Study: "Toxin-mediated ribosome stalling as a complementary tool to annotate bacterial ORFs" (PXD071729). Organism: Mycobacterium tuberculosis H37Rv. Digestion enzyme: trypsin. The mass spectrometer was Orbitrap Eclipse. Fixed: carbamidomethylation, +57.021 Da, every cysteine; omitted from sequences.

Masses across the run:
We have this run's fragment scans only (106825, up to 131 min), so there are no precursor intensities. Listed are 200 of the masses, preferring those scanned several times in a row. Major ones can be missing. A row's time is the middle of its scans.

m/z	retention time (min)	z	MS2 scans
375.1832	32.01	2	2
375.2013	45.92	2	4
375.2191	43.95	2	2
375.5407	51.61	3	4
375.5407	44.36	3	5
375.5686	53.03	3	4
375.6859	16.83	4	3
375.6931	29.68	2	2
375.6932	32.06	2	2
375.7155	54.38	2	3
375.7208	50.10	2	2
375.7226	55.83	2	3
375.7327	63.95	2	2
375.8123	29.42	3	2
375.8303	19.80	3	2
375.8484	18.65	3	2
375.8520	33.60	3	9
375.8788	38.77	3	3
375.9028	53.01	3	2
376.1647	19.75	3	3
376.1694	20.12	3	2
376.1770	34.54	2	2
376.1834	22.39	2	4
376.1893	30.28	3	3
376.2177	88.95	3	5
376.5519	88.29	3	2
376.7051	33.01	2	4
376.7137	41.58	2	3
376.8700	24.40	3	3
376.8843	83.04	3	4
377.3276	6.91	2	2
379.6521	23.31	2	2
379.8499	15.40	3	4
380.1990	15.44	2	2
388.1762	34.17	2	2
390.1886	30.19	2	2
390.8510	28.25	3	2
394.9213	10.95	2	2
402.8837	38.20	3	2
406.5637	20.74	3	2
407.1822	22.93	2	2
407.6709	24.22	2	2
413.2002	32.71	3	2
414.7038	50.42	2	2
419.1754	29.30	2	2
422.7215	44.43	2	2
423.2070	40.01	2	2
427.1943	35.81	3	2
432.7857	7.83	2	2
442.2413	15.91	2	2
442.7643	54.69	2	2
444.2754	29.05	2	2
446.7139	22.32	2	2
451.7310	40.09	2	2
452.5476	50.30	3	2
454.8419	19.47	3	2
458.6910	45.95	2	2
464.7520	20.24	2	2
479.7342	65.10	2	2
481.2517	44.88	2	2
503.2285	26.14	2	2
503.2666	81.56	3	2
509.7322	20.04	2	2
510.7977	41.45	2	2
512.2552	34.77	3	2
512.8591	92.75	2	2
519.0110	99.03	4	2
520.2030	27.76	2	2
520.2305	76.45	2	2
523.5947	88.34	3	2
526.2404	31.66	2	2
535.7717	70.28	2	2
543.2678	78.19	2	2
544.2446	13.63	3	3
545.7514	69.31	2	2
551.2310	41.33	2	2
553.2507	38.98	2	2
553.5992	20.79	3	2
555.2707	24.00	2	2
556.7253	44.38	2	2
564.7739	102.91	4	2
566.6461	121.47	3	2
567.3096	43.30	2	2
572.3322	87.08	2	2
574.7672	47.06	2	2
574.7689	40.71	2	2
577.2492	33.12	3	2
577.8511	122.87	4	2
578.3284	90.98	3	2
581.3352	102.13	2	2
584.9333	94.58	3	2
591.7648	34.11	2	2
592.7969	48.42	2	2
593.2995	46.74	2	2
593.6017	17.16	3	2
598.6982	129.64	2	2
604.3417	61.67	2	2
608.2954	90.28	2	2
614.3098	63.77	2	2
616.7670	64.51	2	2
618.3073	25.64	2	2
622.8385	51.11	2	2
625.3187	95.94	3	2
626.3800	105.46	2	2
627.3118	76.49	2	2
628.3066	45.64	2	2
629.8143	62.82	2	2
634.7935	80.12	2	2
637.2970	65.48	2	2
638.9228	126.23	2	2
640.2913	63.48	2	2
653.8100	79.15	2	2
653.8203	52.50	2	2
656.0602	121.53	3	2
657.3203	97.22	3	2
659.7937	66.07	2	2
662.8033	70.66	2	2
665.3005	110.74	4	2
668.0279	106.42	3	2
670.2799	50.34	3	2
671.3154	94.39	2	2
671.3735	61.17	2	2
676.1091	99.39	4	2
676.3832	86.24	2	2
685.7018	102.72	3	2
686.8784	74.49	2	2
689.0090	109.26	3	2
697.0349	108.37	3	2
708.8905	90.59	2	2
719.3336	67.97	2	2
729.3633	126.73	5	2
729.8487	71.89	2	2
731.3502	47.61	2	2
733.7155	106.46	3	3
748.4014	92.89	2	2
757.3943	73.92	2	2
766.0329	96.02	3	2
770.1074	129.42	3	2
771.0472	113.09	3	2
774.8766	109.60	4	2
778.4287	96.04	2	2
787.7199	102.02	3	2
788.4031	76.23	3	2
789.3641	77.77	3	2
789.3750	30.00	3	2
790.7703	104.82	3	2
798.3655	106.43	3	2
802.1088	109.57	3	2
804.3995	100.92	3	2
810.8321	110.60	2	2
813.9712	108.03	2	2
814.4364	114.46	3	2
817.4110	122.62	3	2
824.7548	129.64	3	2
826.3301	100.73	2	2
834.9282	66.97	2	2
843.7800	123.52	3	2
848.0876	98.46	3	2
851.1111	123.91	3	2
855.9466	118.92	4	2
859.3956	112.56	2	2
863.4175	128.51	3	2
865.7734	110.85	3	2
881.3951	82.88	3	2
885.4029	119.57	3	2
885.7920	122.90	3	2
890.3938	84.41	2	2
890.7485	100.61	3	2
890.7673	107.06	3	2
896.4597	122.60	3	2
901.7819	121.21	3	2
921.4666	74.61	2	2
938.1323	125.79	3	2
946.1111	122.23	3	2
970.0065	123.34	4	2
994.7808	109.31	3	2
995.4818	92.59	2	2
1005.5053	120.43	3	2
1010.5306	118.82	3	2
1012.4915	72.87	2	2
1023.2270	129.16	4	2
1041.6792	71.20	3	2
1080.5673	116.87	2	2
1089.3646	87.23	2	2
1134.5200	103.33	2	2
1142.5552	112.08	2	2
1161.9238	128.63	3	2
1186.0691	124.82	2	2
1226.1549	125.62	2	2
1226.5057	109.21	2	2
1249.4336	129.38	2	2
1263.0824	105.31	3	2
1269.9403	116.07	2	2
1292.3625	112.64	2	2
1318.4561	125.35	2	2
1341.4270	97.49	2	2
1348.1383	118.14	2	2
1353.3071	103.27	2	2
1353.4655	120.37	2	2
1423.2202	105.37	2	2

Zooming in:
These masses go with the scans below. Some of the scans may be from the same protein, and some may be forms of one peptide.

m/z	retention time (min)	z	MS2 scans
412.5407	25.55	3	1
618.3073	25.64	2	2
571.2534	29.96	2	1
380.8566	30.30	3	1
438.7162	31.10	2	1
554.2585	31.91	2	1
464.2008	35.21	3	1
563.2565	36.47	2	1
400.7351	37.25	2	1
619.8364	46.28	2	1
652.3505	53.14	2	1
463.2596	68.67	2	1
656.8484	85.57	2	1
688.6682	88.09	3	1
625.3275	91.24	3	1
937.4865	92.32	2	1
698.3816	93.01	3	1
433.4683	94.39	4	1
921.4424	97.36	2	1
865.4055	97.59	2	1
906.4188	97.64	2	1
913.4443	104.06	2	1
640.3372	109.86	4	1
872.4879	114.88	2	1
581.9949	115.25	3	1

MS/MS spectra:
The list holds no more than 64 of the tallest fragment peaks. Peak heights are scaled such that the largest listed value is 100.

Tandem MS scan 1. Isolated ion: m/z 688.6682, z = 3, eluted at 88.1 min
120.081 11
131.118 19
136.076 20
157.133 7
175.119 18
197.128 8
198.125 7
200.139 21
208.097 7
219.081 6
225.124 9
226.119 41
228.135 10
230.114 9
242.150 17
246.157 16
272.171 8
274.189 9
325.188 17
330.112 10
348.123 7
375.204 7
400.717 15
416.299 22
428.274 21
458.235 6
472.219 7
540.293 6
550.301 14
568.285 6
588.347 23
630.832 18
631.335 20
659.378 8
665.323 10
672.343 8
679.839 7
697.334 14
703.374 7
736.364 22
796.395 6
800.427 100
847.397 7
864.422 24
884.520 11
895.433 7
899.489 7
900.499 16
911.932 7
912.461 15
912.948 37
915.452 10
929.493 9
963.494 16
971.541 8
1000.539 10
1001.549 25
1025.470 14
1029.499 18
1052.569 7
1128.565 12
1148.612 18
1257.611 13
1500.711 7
Labelled peaks: 120.081 imm. F; 175.119 y1; 230.114 b2; 274.189 y2; 550.301 y4; 665.323 y5; 736.364 y6; 847.397 y7-NH3; 864.422 y7; 963.494 y8
Best candidate: TQVEEVTNEAVQADFEVR, 90%
From: Alanine--tRNA ligase (alaS, P9WFW7)
Likely co-fragmented peptide: LQPQVGWEVNDPDGDLRK, 3+, precursor 689.35. Ions: 242.150 b2; 416.299 y3; 588.347 y5; 703.374 y6; 800.427 y7; 915.452 y8; 1029.499 y9; 1128.565 y10; 1257.611 y11; 1500.711 y13

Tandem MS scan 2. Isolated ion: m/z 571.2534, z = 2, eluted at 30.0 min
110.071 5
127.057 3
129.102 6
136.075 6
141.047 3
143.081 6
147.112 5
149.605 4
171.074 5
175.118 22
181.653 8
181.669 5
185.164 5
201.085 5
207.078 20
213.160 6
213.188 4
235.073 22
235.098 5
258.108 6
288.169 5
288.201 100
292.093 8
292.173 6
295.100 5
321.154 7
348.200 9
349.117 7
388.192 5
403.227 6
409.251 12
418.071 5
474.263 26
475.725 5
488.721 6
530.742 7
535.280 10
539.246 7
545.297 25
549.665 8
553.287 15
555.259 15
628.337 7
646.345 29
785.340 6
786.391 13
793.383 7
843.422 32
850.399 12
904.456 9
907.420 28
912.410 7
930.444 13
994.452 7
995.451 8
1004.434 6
Labelled peaks: 143.081 internal-AA; 171.074 b2-CH4SO; 175.118 y1; 207.078 a2; 235.073 b2; 258.108 internal-AAD; 288.201 y2; 292.093 b3; 349.117 b4; 388.192 y7-H2O++; 403.227 y3; 474.263 y4; 488.721 y10-H2O++; 539.246 prec-CH4SO++; 545.297 y5; 628.337 y6-H2O; 646.345 y6; 793.383 y7; 843.422 y9-CH4SO; 850.399 y8; 907.420 y9; 994.452 y10; 995.451 y10 iso1
Best candidate: M(ox)SGGM(ox)TAADLR, 99%
From: Alanine--tRNA ligase (alaS, P9WFW7)

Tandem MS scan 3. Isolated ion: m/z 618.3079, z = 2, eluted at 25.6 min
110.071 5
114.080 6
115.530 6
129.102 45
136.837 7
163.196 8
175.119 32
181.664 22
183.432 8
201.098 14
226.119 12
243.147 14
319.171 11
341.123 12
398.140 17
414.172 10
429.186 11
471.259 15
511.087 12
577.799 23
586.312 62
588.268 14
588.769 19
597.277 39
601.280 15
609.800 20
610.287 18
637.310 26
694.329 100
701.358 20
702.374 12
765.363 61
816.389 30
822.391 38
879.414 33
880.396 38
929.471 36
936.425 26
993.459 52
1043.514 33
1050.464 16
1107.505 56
Labelled peaks: 175.119 y1; 226.119 b2-NH3; 243.147 b2; 471.259 b4; 586.312 prec-CH4SO++; 609.800 prec-NH3++; 701.358 y7-CH4SO; 765.363 y7; 816.389 y8-CH4SO; 880.396 y8; 929.471 y9-CH4SO; 993.459 y9; 1043.514 y10-CH4SO; 1107.505 y10
Best candidate: KNIDTGM(ox)GVER, 99%
From: Alanine--tRNA ligase (alaS, P9WFW7)

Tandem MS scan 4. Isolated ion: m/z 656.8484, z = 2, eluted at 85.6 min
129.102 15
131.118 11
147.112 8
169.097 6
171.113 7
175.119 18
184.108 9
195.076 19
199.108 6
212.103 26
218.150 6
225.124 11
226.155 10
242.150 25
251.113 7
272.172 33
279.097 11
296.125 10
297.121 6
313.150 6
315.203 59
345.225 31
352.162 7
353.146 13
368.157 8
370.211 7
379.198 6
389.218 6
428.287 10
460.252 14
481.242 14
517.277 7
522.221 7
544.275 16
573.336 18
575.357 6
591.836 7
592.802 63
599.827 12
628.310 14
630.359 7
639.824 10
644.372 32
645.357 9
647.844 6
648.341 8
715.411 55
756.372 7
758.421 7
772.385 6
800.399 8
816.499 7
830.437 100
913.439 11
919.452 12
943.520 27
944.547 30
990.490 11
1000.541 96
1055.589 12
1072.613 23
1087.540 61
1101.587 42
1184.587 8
Labelled peaks: 171.113 internal-GI; 175.119 y1; 184.108 a2; 195.076 b2-NH3; 199.108 internal-PT; 212.103 b2; 296.125 b3-NH3; 313.150 b3; 345.225 y3; 352.162 b4-H2O; 353.146 b4-NH3; 460.252 y4; 573.336 y5; 599.827 y12++; 644.372 y6; 647.844 prec-H2O++; 648.341 prec-H2O++ iso1; 715.411 y7; 830.437 y8; 943.520 y9; 1000.541 y10; 1101.587 y11
Best candidate: NPTGIDAALDAVR, 99%
From: Alanine--tRNA ligase (alaS, P9WFW7)
Likely co-fragmented peptide: IQQGALQFIPAK, 2+, precursor 657.38. Ions: 147.112 y1; 218.150 y2; 242.150 b2; 315.203 y3; 370.211 b3; 428.287 y4; 575.357 y5; 816.499 y7; 1072.613 y10

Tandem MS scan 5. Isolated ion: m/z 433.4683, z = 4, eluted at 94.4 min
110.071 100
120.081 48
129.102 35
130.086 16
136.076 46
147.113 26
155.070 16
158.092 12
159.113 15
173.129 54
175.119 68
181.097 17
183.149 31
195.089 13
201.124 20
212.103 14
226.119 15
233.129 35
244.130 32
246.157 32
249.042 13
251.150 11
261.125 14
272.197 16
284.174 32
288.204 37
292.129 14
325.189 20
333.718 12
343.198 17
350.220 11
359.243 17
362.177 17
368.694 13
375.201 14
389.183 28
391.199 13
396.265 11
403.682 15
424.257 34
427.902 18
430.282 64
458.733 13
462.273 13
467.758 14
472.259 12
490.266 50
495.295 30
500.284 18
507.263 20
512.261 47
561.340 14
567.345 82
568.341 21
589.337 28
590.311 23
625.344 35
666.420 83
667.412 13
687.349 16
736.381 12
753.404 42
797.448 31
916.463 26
Labelled peaks: 110.071 imm. H; 158.092 y1-NH3; 175.119 y1; 212.103 b3-H2O; 284.174 y5++; 288.204 y2; 325.189 y6-NH3++; 359.243 y3; 430.282 y4; 467.758 y8++; 567.345 y5; 590.311 y11++; 666.420 y6; 687.349 y13++; 797.448 y7
Best candidate: GATQGHSGTHMVHAALR, 99%
From: Alanine--tRNA ligase (alaS, P9WFW7)
Likely co-fragmented peptide: KDFVVQPYQIHEAR, 4+, precursor 433.23. Ions: 244.130 b2; 246.157 y2; 375.201 y3; 391.199 b3; 490.266 b4; 512.261 y4; 589.337 b5; 625.344 y5; 753.404 y6; 916.463 y7

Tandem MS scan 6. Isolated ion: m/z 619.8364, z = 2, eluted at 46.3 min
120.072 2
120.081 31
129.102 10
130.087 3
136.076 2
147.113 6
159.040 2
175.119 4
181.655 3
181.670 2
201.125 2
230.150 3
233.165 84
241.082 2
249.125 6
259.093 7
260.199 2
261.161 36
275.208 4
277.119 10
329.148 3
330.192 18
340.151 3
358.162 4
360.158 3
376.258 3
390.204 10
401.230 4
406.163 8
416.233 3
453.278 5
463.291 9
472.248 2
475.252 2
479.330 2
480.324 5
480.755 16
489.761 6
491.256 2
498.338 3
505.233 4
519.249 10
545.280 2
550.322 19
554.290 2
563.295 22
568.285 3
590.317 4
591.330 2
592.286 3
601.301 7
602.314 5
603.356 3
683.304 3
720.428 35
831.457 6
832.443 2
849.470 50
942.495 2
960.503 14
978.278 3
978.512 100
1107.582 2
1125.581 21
Labelled peaks: 120.081 imm. F; 129.102 y1-H2O; 130.087 y1-NH3; 147.113 y1; 230.150 internal-TK; 233.165 a2; 241.082 internal-EE-H2O; 249.125 internal-FE-CO; 259.093 internal-EE; 261.161 b2; 275.208 y2; 277.119 internal-FE; 340.151 internal-EEV-H2O; 358.162 internal-EEV; 376.258 y3; 390.204 b3; 406.163 internal-FEE; 416.233 y8-H2O++; 463.291 y4; 480.755 y9-H2O++; 489.761 y9++; 491.256 a4; 505.233 internal-FEEV; 519.249 b4; 550.322 y5; 554.290 y10-H2O++; 563.295 y10++; 720.428 y7; 831.457 y8-H2O; 832.443 y8-NH3; 849.470 y8; 960.503 y9-H2O; 978.512 y9; 1107.582 y10-H2O; 1125.581 y10
Best candidate: LFEEVASSTKK, 99%
From: Alanine--tRNA ligase (alaS, P9WFW7)

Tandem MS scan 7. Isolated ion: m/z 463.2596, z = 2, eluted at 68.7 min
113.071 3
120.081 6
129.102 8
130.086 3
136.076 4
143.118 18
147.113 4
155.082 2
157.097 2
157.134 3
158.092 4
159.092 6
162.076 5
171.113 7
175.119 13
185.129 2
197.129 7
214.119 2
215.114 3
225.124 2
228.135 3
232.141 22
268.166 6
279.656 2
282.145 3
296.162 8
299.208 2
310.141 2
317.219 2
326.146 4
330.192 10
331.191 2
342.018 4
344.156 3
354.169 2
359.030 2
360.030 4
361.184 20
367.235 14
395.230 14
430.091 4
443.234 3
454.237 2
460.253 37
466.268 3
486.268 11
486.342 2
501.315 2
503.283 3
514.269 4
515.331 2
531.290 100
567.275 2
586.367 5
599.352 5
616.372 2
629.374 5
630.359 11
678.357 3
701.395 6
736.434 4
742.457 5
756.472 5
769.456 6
Labelled peaks: 143.118 internal-AV-CO; 157.134 internal-LA-CO; 158.092 y1-NH3; 171.113 internal-AV; 175.119 y1; 185.129 internal-LA; 197.129 a2; 215.114 y2-NH3; 225.124 b2; 232.141 y2; 268.166 a3; 296.162 b3; 344.156 y3-NH3; 361.184 y3; 367.235 a4; 395.230 b4; 460.253 y4; 466.268 b5; 514.269 y5-NH3; 531.290 y5; 630.359 y6; 701.395 y7
Best candidate: (pyro)-QLAVAVEGR, 99%
From: Alanine--tRNA ligase (alaS, P9WFW7)
Likely co-fragmented peptide: GVGLIPVDR, 2+, precursor 463.28. Ions: 157.097 b2; 214.119 b3; 486.268 y4; 599.352 y5; 769.456 y7

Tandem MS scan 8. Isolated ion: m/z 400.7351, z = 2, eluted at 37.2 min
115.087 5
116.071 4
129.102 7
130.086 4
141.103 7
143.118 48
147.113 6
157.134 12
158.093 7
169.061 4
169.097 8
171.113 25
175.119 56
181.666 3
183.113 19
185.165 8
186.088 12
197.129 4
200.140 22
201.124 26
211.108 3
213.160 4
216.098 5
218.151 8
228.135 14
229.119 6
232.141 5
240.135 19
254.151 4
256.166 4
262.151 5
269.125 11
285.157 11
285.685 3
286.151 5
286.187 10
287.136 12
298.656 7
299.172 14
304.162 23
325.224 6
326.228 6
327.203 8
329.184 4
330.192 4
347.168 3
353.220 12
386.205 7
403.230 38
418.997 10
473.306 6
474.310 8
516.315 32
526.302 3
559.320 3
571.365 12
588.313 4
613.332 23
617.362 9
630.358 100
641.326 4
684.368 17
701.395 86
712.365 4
Labelled peaks: 143.118 a2; 158.093 y1-NH3; 171.113 b2; 175.119 y1; 185.165 internal-LV-CO; 186.088 internal-AN; 200.140 internal-NL-CO; 201.124 internal-VE-CO; 211.108 internal-VE-H2O; 213.160 internal-LV; 228.135 internal-NL; 229.119 internal-VE; 285.157 b3; 286.151 y2-H2O; 287.136 y2-NH3; 299.172 internal-ANL; 304.162 y2; 327.203 internal-NLV; 386.205 y3-NH3; 403.230 y3; 516.315 y4; 613.332 y5-NH3; 630.358 y5; 684.368 y6-NH3; 701.395 y6
Best candidate: VANLVER, 99%
From: Alanine--tRNA ligase (alaS, P9WFW7)

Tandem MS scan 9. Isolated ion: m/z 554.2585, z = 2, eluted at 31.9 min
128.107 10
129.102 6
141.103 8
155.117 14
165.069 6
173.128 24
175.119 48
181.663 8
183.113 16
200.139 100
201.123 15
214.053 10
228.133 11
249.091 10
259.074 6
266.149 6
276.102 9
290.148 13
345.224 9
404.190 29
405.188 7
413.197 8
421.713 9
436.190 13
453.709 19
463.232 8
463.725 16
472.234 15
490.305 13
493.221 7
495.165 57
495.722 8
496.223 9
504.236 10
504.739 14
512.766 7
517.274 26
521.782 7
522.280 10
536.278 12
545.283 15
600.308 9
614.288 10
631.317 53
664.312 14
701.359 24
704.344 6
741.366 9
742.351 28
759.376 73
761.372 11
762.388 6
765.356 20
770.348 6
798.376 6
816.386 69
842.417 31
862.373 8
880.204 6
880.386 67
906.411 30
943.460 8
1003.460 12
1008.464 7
Compared with scan 3, this peptide measures about 128.10 Da lighter. The peaks in common include scan 3's y1, y7 and y8.
Labelled peaks: 175.119 y1; 200.139 a2; 228.133 b2; 600.308 y6-CH4SO; 664.312 y6; 701.359 y7-CH4SO; 765.356 y7; 816.386 y8-CH4SO; 862.373 y8-H2O; 880.386 y8
Best candidate: NIDTGM(ox)GVER, 90%
From: Alanine--tRNA ligase (alaS, P9WFW7)
Likely co-fragmented peptide: VTM(ox)QNLNDR, 2+, precursor 553.77. Ions: 201.123 b2; 290.148 y2; 404.190 y3; 517.274 y4; 631.317 y5; 759.376 y6; 906.411 y7

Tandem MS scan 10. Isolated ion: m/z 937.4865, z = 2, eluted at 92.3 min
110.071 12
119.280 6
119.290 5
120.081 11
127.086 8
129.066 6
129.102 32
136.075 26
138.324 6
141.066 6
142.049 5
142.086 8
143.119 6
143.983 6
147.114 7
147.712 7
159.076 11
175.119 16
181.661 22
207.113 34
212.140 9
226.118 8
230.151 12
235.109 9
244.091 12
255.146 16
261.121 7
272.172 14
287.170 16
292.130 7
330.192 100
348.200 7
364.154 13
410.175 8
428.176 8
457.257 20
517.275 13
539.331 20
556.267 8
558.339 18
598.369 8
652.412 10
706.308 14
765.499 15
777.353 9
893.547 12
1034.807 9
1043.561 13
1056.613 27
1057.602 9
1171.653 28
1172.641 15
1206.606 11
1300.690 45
Labelled peaks: 136.075 imm. Y; 159.076 a2; 175.119 y1; 244.091 b3; 255.146 y2-NH3; 272.172 y2; 428.176 b5-H2O; 539.331 y5; 556.267 b6-H2O; 652.412 y6; 765.499 y7; 893.547 y8; 1056.613 y9; 1171.653 y10; 1300.690 y11
Best candidate: GEGTTKEDYQILGPLPR, 99%
From: Alanine--tRNA ligase (alaS, P9WFW7)

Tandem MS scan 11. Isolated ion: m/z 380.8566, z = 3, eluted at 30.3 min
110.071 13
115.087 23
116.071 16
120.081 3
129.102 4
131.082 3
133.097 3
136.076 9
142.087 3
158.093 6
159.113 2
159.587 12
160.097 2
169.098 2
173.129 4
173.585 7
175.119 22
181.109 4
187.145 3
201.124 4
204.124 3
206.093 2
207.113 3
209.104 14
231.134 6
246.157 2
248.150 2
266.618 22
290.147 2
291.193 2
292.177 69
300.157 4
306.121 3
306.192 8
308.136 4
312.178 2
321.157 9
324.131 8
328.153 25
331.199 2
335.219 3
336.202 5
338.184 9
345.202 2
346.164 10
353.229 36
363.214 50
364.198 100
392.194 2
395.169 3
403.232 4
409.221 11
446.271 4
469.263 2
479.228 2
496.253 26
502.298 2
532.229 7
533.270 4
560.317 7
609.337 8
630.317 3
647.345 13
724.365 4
Labelled peaks: 110.071 imm. H; 136.076 imm. Y; 158.093 y1-NH3; 173.585 b3++; 175.119 y1; 181.109 a2; 209.104 b2; 266.618 b5++; 300.157 internal-ADL; 321.157 y2-NH3; 324.131 internal-HAD; 328.153 b3-H2O; 338.184 y2; 346.164 b3; 392.194 y3-NH3; 395.169 internal-AHAD; 409.221 y3; 479.228 y4-NH3; 496.253 y4; 532.229 b5; 609.337 y5; 724.365 y6
Best candidate: HAHADLSAYR, 99%
From: Alanine--tRNA ligase (alaS, P9WFW7)

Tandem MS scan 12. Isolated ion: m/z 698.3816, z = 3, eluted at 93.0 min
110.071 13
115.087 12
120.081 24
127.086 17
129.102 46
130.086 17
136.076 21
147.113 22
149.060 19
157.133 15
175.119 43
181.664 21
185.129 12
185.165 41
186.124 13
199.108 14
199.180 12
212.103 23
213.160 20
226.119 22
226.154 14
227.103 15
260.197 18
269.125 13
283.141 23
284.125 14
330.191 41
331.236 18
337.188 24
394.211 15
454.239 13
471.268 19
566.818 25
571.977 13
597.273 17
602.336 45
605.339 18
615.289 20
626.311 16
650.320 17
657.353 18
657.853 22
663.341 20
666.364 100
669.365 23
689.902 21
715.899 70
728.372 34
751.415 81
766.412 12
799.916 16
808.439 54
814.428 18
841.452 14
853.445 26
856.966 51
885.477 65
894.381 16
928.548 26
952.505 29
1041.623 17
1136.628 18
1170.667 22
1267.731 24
Labelled peaks: 136.076 imm. Y; 175.119 y1; 185.165 internal-VL-CO; 212.103 internal-PN; 213.160 internal-VL; 269.125 internal-GPN; 283.141 internal-PNA; 471.268 internal-SLNR; 566.818 y10++; 602.336 y11++; 605.339 y5; 657.353 y12-H2O++; 657.853 y12-NH3++; 666.364 y12++; 715.899 y13++; 751.415 y14++; 808.439 y15++; 856.966 y16++; 885.477 y17++
Best candidate: (pyro)-QVLGPNAVQAGSLNRPGYLR, 99%
From: Alanine--tRNA ligase (alaS, P9WFW7)
Likely co-fragmented peptide: KPEIAEANVLALK, 2+, precursor 698.42. Ions: 147.113 y1; 226.154 b2; 260.197 y2; 331.236 y3; 853.445 b8; 928.548 y9; 1136.628 b11; 1267.731 y12

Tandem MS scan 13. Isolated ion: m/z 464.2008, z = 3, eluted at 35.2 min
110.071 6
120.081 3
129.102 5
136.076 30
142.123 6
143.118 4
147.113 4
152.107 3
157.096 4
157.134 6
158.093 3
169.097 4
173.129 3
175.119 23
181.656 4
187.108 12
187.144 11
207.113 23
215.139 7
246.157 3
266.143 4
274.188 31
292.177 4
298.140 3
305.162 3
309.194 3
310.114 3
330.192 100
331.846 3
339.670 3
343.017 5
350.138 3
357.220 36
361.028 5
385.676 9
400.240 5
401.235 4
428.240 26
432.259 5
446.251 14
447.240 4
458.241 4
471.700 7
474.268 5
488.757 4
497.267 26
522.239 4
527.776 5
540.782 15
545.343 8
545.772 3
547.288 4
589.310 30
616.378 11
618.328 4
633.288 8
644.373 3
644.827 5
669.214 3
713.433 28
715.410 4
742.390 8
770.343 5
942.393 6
Labelled peaks: 110.071 imm. H; 136.076 imm. Y; 158.093 y1-NH3; 175.119 y1; 207.113 a2; 274.188 y2; 310.114 internal-GN(deam)H; 350.138 b3; 385.676 y6++; 471.700 y8++; 633.288 y5; 770.343 y6; 942.393 y8
Best candidate: AYDVGN(deam)HEDDVR, 98%
From: Alanine--tRNA ligase (alaS, P9WFW7)

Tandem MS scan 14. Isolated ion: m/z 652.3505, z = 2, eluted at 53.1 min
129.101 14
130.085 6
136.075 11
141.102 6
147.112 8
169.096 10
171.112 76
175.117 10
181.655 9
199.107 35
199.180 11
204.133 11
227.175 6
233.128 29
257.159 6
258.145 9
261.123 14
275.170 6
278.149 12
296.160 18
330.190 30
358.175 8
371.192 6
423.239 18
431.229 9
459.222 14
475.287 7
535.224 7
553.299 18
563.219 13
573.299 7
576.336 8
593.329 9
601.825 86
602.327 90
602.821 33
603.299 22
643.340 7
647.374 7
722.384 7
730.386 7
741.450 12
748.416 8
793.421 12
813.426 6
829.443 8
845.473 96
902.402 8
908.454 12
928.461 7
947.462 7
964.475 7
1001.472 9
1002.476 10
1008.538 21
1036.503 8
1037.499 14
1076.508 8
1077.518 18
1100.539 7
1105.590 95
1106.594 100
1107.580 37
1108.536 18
Labelled peaks: 129.101 y1-H2O; 130.085 y1-NH3; 136.075 imm. Y; 147.112 y1; 171.112 a2; 199.107 b2; 233.128 internal-PY-CO; 257.159 y2-H2O; 258.145 y2-NH3; 261.123 internal-PY; 275.170 y2; 278.149 b3-H2O; 296.160 b3; 358.175 internal-PPY; 371.192 internal-PTAT; 423.239 y8++; 431.229 a4; 459.222 b4; 475.287 y4; 553.299 y10++; 576.336 y5; 601.825 y11++; 602.327 y11++ iso1; 643.340 prec-H2O++; 647.374 y6; 748.416 y7; 845.473 y8; 1008.538 y9; 1105.590 y10; 1106.594 y10 iso1
Best candidate: TPPYPTATSIQK, 99%
From: Alanine--tRNA ligase (alaS, P9WFW7)

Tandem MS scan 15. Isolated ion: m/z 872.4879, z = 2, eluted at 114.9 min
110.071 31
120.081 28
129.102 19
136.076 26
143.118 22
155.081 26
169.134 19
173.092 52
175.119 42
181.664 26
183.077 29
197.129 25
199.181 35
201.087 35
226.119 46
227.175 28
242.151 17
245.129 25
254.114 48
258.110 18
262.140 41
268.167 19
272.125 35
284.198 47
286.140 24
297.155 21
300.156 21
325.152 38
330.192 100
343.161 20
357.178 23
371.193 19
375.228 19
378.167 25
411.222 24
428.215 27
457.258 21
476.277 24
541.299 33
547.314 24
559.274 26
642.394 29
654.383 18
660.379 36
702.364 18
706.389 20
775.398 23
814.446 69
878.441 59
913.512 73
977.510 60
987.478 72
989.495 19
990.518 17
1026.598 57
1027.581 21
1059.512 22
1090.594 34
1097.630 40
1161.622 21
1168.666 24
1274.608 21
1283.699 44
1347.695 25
Labelled peaks: 175.119 y1; 199.181 a2; 227.175 b2; 284.198 b3; 642.394 y6-CH4SO; 654.383 b7; 706.389 y6; 814.446 y8-CH4SO; 878.441 y8; 913.512 y9-CH4SO; 977.510 y9; 1026.598 y10-CH4SO; 1090.594 y10; 1097.630 y11-CH4SO; 1161.622 y11; 1168.666 y12-CH4SO; 1283.699 y13-CH4SO; 1347.695 y13
Best candidate: LLGIDAAIVGDLM(ox)ATVR, 99%
From: Alanine--tRNA ligase (alaS, P9WFW7)

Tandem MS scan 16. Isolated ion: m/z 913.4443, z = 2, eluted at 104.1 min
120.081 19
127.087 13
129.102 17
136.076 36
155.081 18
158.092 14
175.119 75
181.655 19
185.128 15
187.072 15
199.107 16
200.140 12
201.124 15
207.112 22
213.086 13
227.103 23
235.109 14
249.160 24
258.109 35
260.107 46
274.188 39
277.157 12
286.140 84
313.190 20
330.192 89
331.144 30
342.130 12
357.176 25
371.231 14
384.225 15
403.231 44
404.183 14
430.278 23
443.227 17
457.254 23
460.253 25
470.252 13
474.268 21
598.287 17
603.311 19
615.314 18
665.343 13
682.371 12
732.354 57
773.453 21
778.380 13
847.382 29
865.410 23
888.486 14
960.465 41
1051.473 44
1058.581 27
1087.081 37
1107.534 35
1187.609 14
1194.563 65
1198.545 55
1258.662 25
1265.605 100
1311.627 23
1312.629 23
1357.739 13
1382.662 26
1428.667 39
Labelled peaks: 120.081 imm. F; 136.076 imm. Y; 158.092 y1-NH3; 175.119 y1; 260.107 b3; 274.188 y2; 313.190 internal-GAIA; 331.144 b4; 342.130 internal-PDE; 403.231 y3; 598.287 y5-NH3; 615.314 y5; 778.380 y6; 865.410 y7; 1051.473 y9; 1198.545 y10; 1311.627 y11; 1312.629 y11 iso1; 1382.662 y12
Best candidate: AMGAIALFGESYPDEVR, 99%
From: Alanine--tRNA ligase (alaS, P9WFW7)
Likely co-fragmented peptide: IGDLYASFLDEEAVER, 2+, precursor 913.95. Ions: 286.140 b3; 474.268 y4; 603.311 y5; 732.354 y6; 847.382 y7; 960.465 y8; 1107.534 y9; 1194.563 y10; 1265.605 y11; 1428.667 y12

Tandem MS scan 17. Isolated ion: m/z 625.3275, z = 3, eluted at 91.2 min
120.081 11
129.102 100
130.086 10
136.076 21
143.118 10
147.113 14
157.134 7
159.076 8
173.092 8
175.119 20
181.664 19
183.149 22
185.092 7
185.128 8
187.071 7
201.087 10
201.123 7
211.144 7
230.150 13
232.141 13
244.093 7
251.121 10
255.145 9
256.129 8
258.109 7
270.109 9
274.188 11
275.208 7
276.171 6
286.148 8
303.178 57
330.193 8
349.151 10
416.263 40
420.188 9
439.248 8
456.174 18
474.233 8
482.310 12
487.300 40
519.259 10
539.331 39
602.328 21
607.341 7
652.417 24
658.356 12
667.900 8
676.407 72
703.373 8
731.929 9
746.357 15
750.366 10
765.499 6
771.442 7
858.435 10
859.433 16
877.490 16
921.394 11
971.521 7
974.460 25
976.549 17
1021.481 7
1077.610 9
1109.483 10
Same neutral mass as scan 10, at another charge. Recurring here: that scan's b3, y1, y5, y6 and y7.
Labelled peaks: 136.076 imm. Y; 159.076 a2; 175.119 y1; 187.071 b2; 244.093 b3; 255.145 y2-NH3; 482.310 y4; 539.331 y5; 652.417 y6; 765.499 y7; 1109.483 b10
Best candidate: GEGTTKEDYQILGPLPR, 90%
From: Alanine--tRNA ligase (alaS, P9WFW7)

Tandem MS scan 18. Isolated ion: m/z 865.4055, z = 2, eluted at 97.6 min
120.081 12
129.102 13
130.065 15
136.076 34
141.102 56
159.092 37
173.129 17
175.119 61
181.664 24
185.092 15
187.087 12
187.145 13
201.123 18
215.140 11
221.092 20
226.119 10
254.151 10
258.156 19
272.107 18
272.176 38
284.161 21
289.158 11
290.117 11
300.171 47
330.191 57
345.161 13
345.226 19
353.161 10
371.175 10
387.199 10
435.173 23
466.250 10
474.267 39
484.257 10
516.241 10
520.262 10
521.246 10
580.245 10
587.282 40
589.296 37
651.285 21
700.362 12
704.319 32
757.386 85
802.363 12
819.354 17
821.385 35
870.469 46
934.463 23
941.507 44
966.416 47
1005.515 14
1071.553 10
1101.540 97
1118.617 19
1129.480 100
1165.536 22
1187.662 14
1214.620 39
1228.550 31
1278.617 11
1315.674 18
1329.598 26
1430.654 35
Labelled peaks: 120.081 imm. F; 136.076 imm. Y; 159.092 imm. W; 175.119 y1; 272.176 a2; 300.171 b2; 345.226 y3; 474.267 y4; 484.257 b4-H2O; 589.296 y5; 704.319 y6; 819.354 y7; 966.416 y8; 1129.480 y9; 1228.550 y10; 1329.598 y11; 1430.654 y12
Best candidate: IWTTVYFDDDEAVR, 99%
From: Alanine--tRNA ligase (alaS, P9WFW7)
Likely co-fragmented peptide: YGMTLCALGIAEEM(ox)R, 2+, precursor 865.90. Ions: 221.092 b2; 580.245 y4; 821.385 y7; 934.463 y8; 1165.536 y10; 1278.617 y11

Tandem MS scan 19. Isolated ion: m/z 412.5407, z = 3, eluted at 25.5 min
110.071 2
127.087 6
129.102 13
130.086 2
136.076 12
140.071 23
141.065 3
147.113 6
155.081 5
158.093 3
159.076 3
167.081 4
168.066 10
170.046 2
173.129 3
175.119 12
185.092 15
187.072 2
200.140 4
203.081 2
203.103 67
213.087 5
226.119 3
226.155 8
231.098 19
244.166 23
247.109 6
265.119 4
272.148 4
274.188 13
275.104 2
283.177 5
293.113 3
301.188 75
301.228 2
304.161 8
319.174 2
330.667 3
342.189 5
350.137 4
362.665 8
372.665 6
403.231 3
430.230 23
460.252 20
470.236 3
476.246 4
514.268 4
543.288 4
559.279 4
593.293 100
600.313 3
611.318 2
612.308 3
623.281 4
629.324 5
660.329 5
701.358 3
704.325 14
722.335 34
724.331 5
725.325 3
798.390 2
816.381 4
Labelled peaks: 158.093 y1-NH3; 175.119 y1; 226.119 b2-NH3; 304.161 y2; 403.231 y3; 460.252 y4; 543.288 y5-CH4SO; 600.313 y6-CH4SO; 611.318 b6-H2O; 629.324 b6; 701.358 y7-CH4SO; 816.381 y8-CH4SO
Best candidate: KNIDTGM(ox)GVER, 90%
From: Alanine--tRNA ligase (alaS, P9WFW7)
Likely co-fragmented peptide: TEYEGPK, 2+, precursor 412.20. Ions: 147.113 y1; 231.098 b2; 244.166 y2; 301.188 y3; 430.230 y4; 593.293 y5; 722.335 y6

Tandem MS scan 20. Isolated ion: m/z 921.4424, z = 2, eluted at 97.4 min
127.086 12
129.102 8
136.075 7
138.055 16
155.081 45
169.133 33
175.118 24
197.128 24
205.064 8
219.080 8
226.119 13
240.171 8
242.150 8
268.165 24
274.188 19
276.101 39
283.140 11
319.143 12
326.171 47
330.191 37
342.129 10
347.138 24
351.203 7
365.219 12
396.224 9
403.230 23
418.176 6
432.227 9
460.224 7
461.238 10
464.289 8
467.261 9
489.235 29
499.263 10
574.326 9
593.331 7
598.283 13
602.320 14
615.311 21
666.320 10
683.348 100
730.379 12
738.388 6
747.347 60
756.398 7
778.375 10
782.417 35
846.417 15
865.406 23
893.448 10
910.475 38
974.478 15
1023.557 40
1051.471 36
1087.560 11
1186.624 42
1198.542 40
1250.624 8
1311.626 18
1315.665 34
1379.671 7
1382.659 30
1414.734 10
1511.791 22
Against scan 16, this peptide measures about 16.00 Da heavier. Shared peaks include scan 16's y3, y5, y6, y7, y9, y10, y11 and y12. Moved by the same mass: scan 16's b3 to 276.101, b4 to 347.138.
Labelled peaks: 136.075 imm. Y; 155.081 b2-CH4SO; 175.118 y1; 219.080 b2; 242.150 internal-GAI; 274.188 y2; 276.101 b3; 283.140 b4-CH4SO; 319.143 a4; 342.129 internal-PDE; 347.138 b4; 396.224 b5-CH4SO; 403.230 y3; 432.227 a5; 460.224 b5; 467.261 b6-CH4SO; 598.283 y5-NH3; 615.311 y5; 778.375 y6; 865.406 y7; 1051.471 y9; 1198.542 y10; 1311.626 y11; 1382.659 y12
Best candidate: AM(ox)GAIALFGESYPDEVR, 99%
From: Alanine--tRNA ligase (alaS, P9WFW7)

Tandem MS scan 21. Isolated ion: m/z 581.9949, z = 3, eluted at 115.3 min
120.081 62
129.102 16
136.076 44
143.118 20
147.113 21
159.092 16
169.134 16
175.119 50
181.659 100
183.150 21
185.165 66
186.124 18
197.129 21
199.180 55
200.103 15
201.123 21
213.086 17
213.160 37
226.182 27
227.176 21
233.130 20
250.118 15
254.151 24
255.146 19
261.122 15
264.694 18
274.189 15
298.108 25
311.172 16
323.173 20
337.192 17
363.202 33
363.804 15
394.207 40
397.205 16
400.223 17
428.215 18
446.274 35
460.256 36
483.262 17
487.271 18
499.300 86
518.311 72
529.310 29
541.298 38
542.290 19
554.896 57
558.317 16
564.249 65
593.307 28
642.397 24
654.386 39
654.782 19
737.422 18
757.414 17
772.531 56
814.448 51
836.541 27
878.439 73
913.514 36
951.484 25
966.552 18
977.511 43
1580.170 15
Same neutral mass as scan 15, in a different charge state and at about the same time. The peaks in common include scan 15's b2, b7, y1, y8 and y9.
Labelled peaks: 175.119 y1; 199.180 a2; 227.176 b2; 274.189 y2; 446.274 y4; 529.310 y5-CH4SO; 593.307 y5; 642.397 y6-CH4SO; 654.386 b7; 814.448 y8-CH4SO; 878.439 y8; 913.514 y9-CH4SO; 977.511 y9
Best candidate: LLGIDAAIVGDLM(ox)ATVR, 99%
From: Alanine--tRNA ligase (alaS, P9WFW7)

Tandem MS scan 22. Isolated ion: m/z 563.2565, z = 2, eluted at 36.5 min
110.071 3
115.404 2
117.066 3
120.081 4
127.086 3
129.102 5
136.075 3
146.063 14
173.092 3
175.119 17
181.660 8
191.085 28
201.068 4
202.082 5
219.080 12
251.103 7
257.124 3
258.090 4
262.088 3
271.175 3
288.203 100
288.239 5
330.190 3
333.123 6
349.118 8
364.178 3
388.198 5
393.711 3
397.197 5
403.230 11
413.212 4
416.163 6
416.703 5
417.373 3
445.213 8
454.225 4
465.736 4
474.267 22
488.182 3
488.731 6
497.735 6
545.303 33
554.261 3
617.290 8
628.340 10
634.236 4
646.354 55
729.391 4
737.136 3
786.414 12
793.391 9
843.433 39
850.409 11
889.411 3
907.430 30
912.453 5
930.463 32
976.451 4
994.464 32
Against scan 2, this peptide measures about 15.99 Da lighter. The peaks in common include scan 2's y3, y4, y5, y6, y7, y8, y9 and y10. Moved by the same mass: that scan's b2 to 219.080, b4 to 333.123.
Labelled peaks: 173.092 internal-TA; 175.119 y1; 191.085 a2; 201.068 b2-H2O; 202.082 internal-SGG; 219.080 b2; 258.090 b3-H2O; 262.088 internal-GGM(ox); 271.175 y2-NH3; 288.203 y2; 333.123 b4; 349.118 internal-SGGM(ox); 397.197 y7++; 403.230 y3; 416.163 b5-CH4SO; 416.703 y8-H2O++; 445.213 y9-H2O++; 465.736 y10-CH4SO++; 474.267 y4; 488.731 y10-H2O++; 497.735 y10++; 545.303 y5; 628.340 y6-H2O; 634.236 b7-H2O; 646.354 y6; 729.391 y7-CH4SO; 786.414 y8-CH4SO; 793.391 y7; 843.433 y9-CH4SO; 850.409 y8; 907.430 y9; 930.463 y10-CH4SO; 976.451 y10-H2O; 994.464 y10
Best candidate: MSGGM(ox)TAADLR, 99%
From: Alanine--tRNA ligase (alaS, P9WFW7)

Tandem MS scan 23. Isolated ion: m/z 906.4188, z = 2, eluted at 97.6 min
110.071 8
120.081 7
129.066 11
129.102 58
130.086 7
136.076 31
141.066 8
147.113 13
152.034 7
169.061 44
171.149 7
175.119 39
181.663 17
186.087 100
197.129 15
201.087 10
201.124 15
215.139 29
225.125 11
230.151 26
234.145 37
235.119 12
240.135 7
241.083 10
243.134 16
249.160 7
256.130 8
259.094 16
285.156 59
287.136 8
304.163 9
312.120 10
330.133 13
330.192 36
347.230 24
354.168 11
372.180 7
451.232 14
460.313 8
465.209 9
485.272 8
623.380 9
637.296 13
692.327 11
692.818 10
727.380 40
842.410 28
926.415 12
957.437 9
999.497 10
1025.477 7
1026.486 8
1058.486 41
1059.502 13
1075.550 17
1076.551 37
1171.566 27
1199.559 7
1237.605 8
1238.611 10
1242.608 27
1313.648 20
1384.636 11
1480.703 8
Labelled peaks: 120.081 imm. F; 136.076 imm. Y; 169.061 b2-NH3; 175.119 y1; 186.087 b2; 287.136 y2-NH3; 304.163 y2; 451.232 y3; 637.296 y5; 1075.550 y9; 1238.611 y10
Best candidate: NAM(ox)GPSYPELVADFER, 90%
From: Alanine--tRNA ligase (alaS, P9WFW7)
Likely co-fragmented peptide: GQVVTKPGTTTPHTEFEGQVYILSK, 3+, precursor 906.48. Ions: 147.113 y1; 234.145 y2; 285.156 b3; 347.230 y3; 460.313 y4; 485.272 b5; 623.380 y5

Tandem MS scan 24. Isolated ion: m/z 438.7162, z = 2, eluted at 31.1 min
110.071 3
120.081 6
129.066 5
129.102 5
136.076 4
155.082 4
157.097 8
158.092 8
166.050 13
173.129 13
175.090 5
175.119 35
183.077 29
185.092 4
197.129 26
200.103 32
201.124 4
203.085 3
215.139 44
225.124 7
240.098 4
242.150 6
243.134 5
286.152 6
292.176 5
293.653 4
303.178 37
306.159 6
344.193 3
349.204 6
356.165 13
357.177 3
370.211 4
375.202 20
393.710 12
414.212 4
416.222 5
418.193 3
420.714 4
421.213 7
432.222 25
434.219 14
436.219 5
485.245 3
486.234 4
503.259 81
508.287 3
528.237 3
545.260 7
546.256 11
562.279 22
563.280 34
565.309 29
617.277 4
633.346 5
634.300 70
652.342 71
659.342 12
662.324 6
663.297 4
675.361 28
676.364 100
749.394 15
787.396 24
Labelled peaks: 158.092 y1-NH3; 175.119 y1; 215.139 a2; 225.124 b2-H2O; 243.134 b2; 286.152 y2-NH3; 303.178 y2; 356.165 b3-H2O; 414.212 y3-H2O; 432.222 y3; 485.245 y4-H2O; 486.234 y4-NH3; 503.259 y4; 617.277 y5-NH3; 634.300 y5
Best candidate: ELMAEQR, 99%
From: Alanine--tRNA ligase (alaS, P9WFW7)
Likely co-fragmented peptide: GAPSGAYVR, 2+, precursor 439.23. Ions: 129.066 b2; 508.287 y4; 565.309 y5; 652.342 y6; 749.394 y7

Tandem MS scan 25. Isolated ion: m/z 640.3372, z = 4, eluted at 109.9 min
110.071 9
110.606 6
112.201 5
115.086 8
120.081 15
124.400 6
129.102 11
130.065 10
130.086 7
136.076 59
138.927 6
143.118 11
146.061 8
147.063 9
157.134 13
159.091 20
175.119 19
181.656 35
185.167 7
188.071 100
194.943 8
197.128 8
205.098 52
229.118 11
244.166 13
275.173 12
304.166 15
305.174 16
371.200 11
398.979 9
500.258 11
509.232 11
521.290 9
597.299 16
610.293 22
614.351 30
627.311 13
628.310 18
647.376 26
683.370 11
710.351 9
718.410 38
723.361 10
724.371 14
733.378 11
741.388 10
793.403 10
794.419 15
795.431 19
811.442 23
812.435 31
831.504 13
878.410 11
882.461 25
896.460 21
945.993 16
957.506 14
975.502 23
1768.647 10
Labelled peaks: 136.076 imm. Y; 159.091 imm. W; 175.119 y1; 304.166 y2; 371.200 b4; 509.232 y10-NH3++; 710.351 y14++; 741.388 b7; 794.419 b8-H2O; 812.435 b8
Best candidate: GAIELAWALLTNSLAAGGYGLDPER, 80%
From: Alanine--tRNA ligase (alaS, P9WFW7), if the peptide is right

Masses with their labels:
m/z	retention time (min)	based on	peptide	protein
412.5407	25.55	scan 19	KNIDTGM(ox)GVER	alaS
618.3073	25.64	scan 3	KNIDTGM(ox)GVER	alaS
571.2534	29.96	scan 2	M(ox)SGGM(ox)TAADLR	alaS
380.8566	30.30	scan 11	HAHADLSAYR	alaS
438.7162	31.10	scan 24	ELMAEQR	alaS
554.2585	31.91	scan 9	NIDTGM(ox)GVER	alaS
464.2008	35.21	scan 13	AYDVGN(deam)HEDDVR	alaS
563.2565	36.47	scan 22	MSGGM(ox)TAADLR	alaS
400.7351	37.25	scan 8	VANLVER	alaS
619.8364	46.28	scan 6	LFEEVASSTKK	alaS
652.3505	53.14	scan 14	TPPYPTATSIQK	alaS
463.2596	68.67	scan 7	(pyro)-QLAVAVEGR	alaS
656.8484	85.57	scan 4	NPTGIDAALDAVR	alaS
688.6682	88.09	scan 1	TQVEEVTNEAVQADFEVR	alaS
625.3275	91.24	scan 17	GEGTTKEDYQILGPLPR	alaS
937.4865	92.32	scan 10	GEGTTKEDYQILGPLPR	alaS
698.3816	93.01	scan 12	(pyro)-QVLGPNAVQAGSLNRPGYLR	alaS
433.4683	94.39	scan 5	GATQGHSGTHMVHAALR	alaS
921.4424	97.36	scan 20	AM(ox)GAIALFGESYPDEVR	alaS
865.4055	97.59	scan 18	IWTTVYFDDDEAVR	alaS
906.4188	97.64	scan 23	NAM(ox)GPSYPELVADFER	alaS
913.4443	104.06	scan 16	AMGAIALFGESYPDEVR	alaS
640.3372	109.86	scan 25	GAIELAWALLTNSLAAGGYGLDPER (uncertain)	alaS, if the peptide is right
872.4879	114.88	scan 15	LLGIDAAIVGDLM(ox)ATVR	alaS
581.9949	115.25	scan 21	LLGIDAAIVGDLM(ox)ATVR	alaS

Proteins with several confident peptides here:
- Scans 1, 2, 3, 4, 5, 6, 7, 8, 9, 10, 11, 12, 13, 14, 15, 16, 17, 18, 19, 20, 21, 22, 23 and 24: 19 peptides of Alanine--tRNA ligase (alaS, P9WFW7). These scans cover residues 53-64, 124-137, 209-236, 267-278, 321-353, 375-385, 428-434, 446-455, 579-615, 630-647, 658-674, 753-759, 799-809, 860-868 and 882-894 of its 904 residues. Scan 25 may belong here too.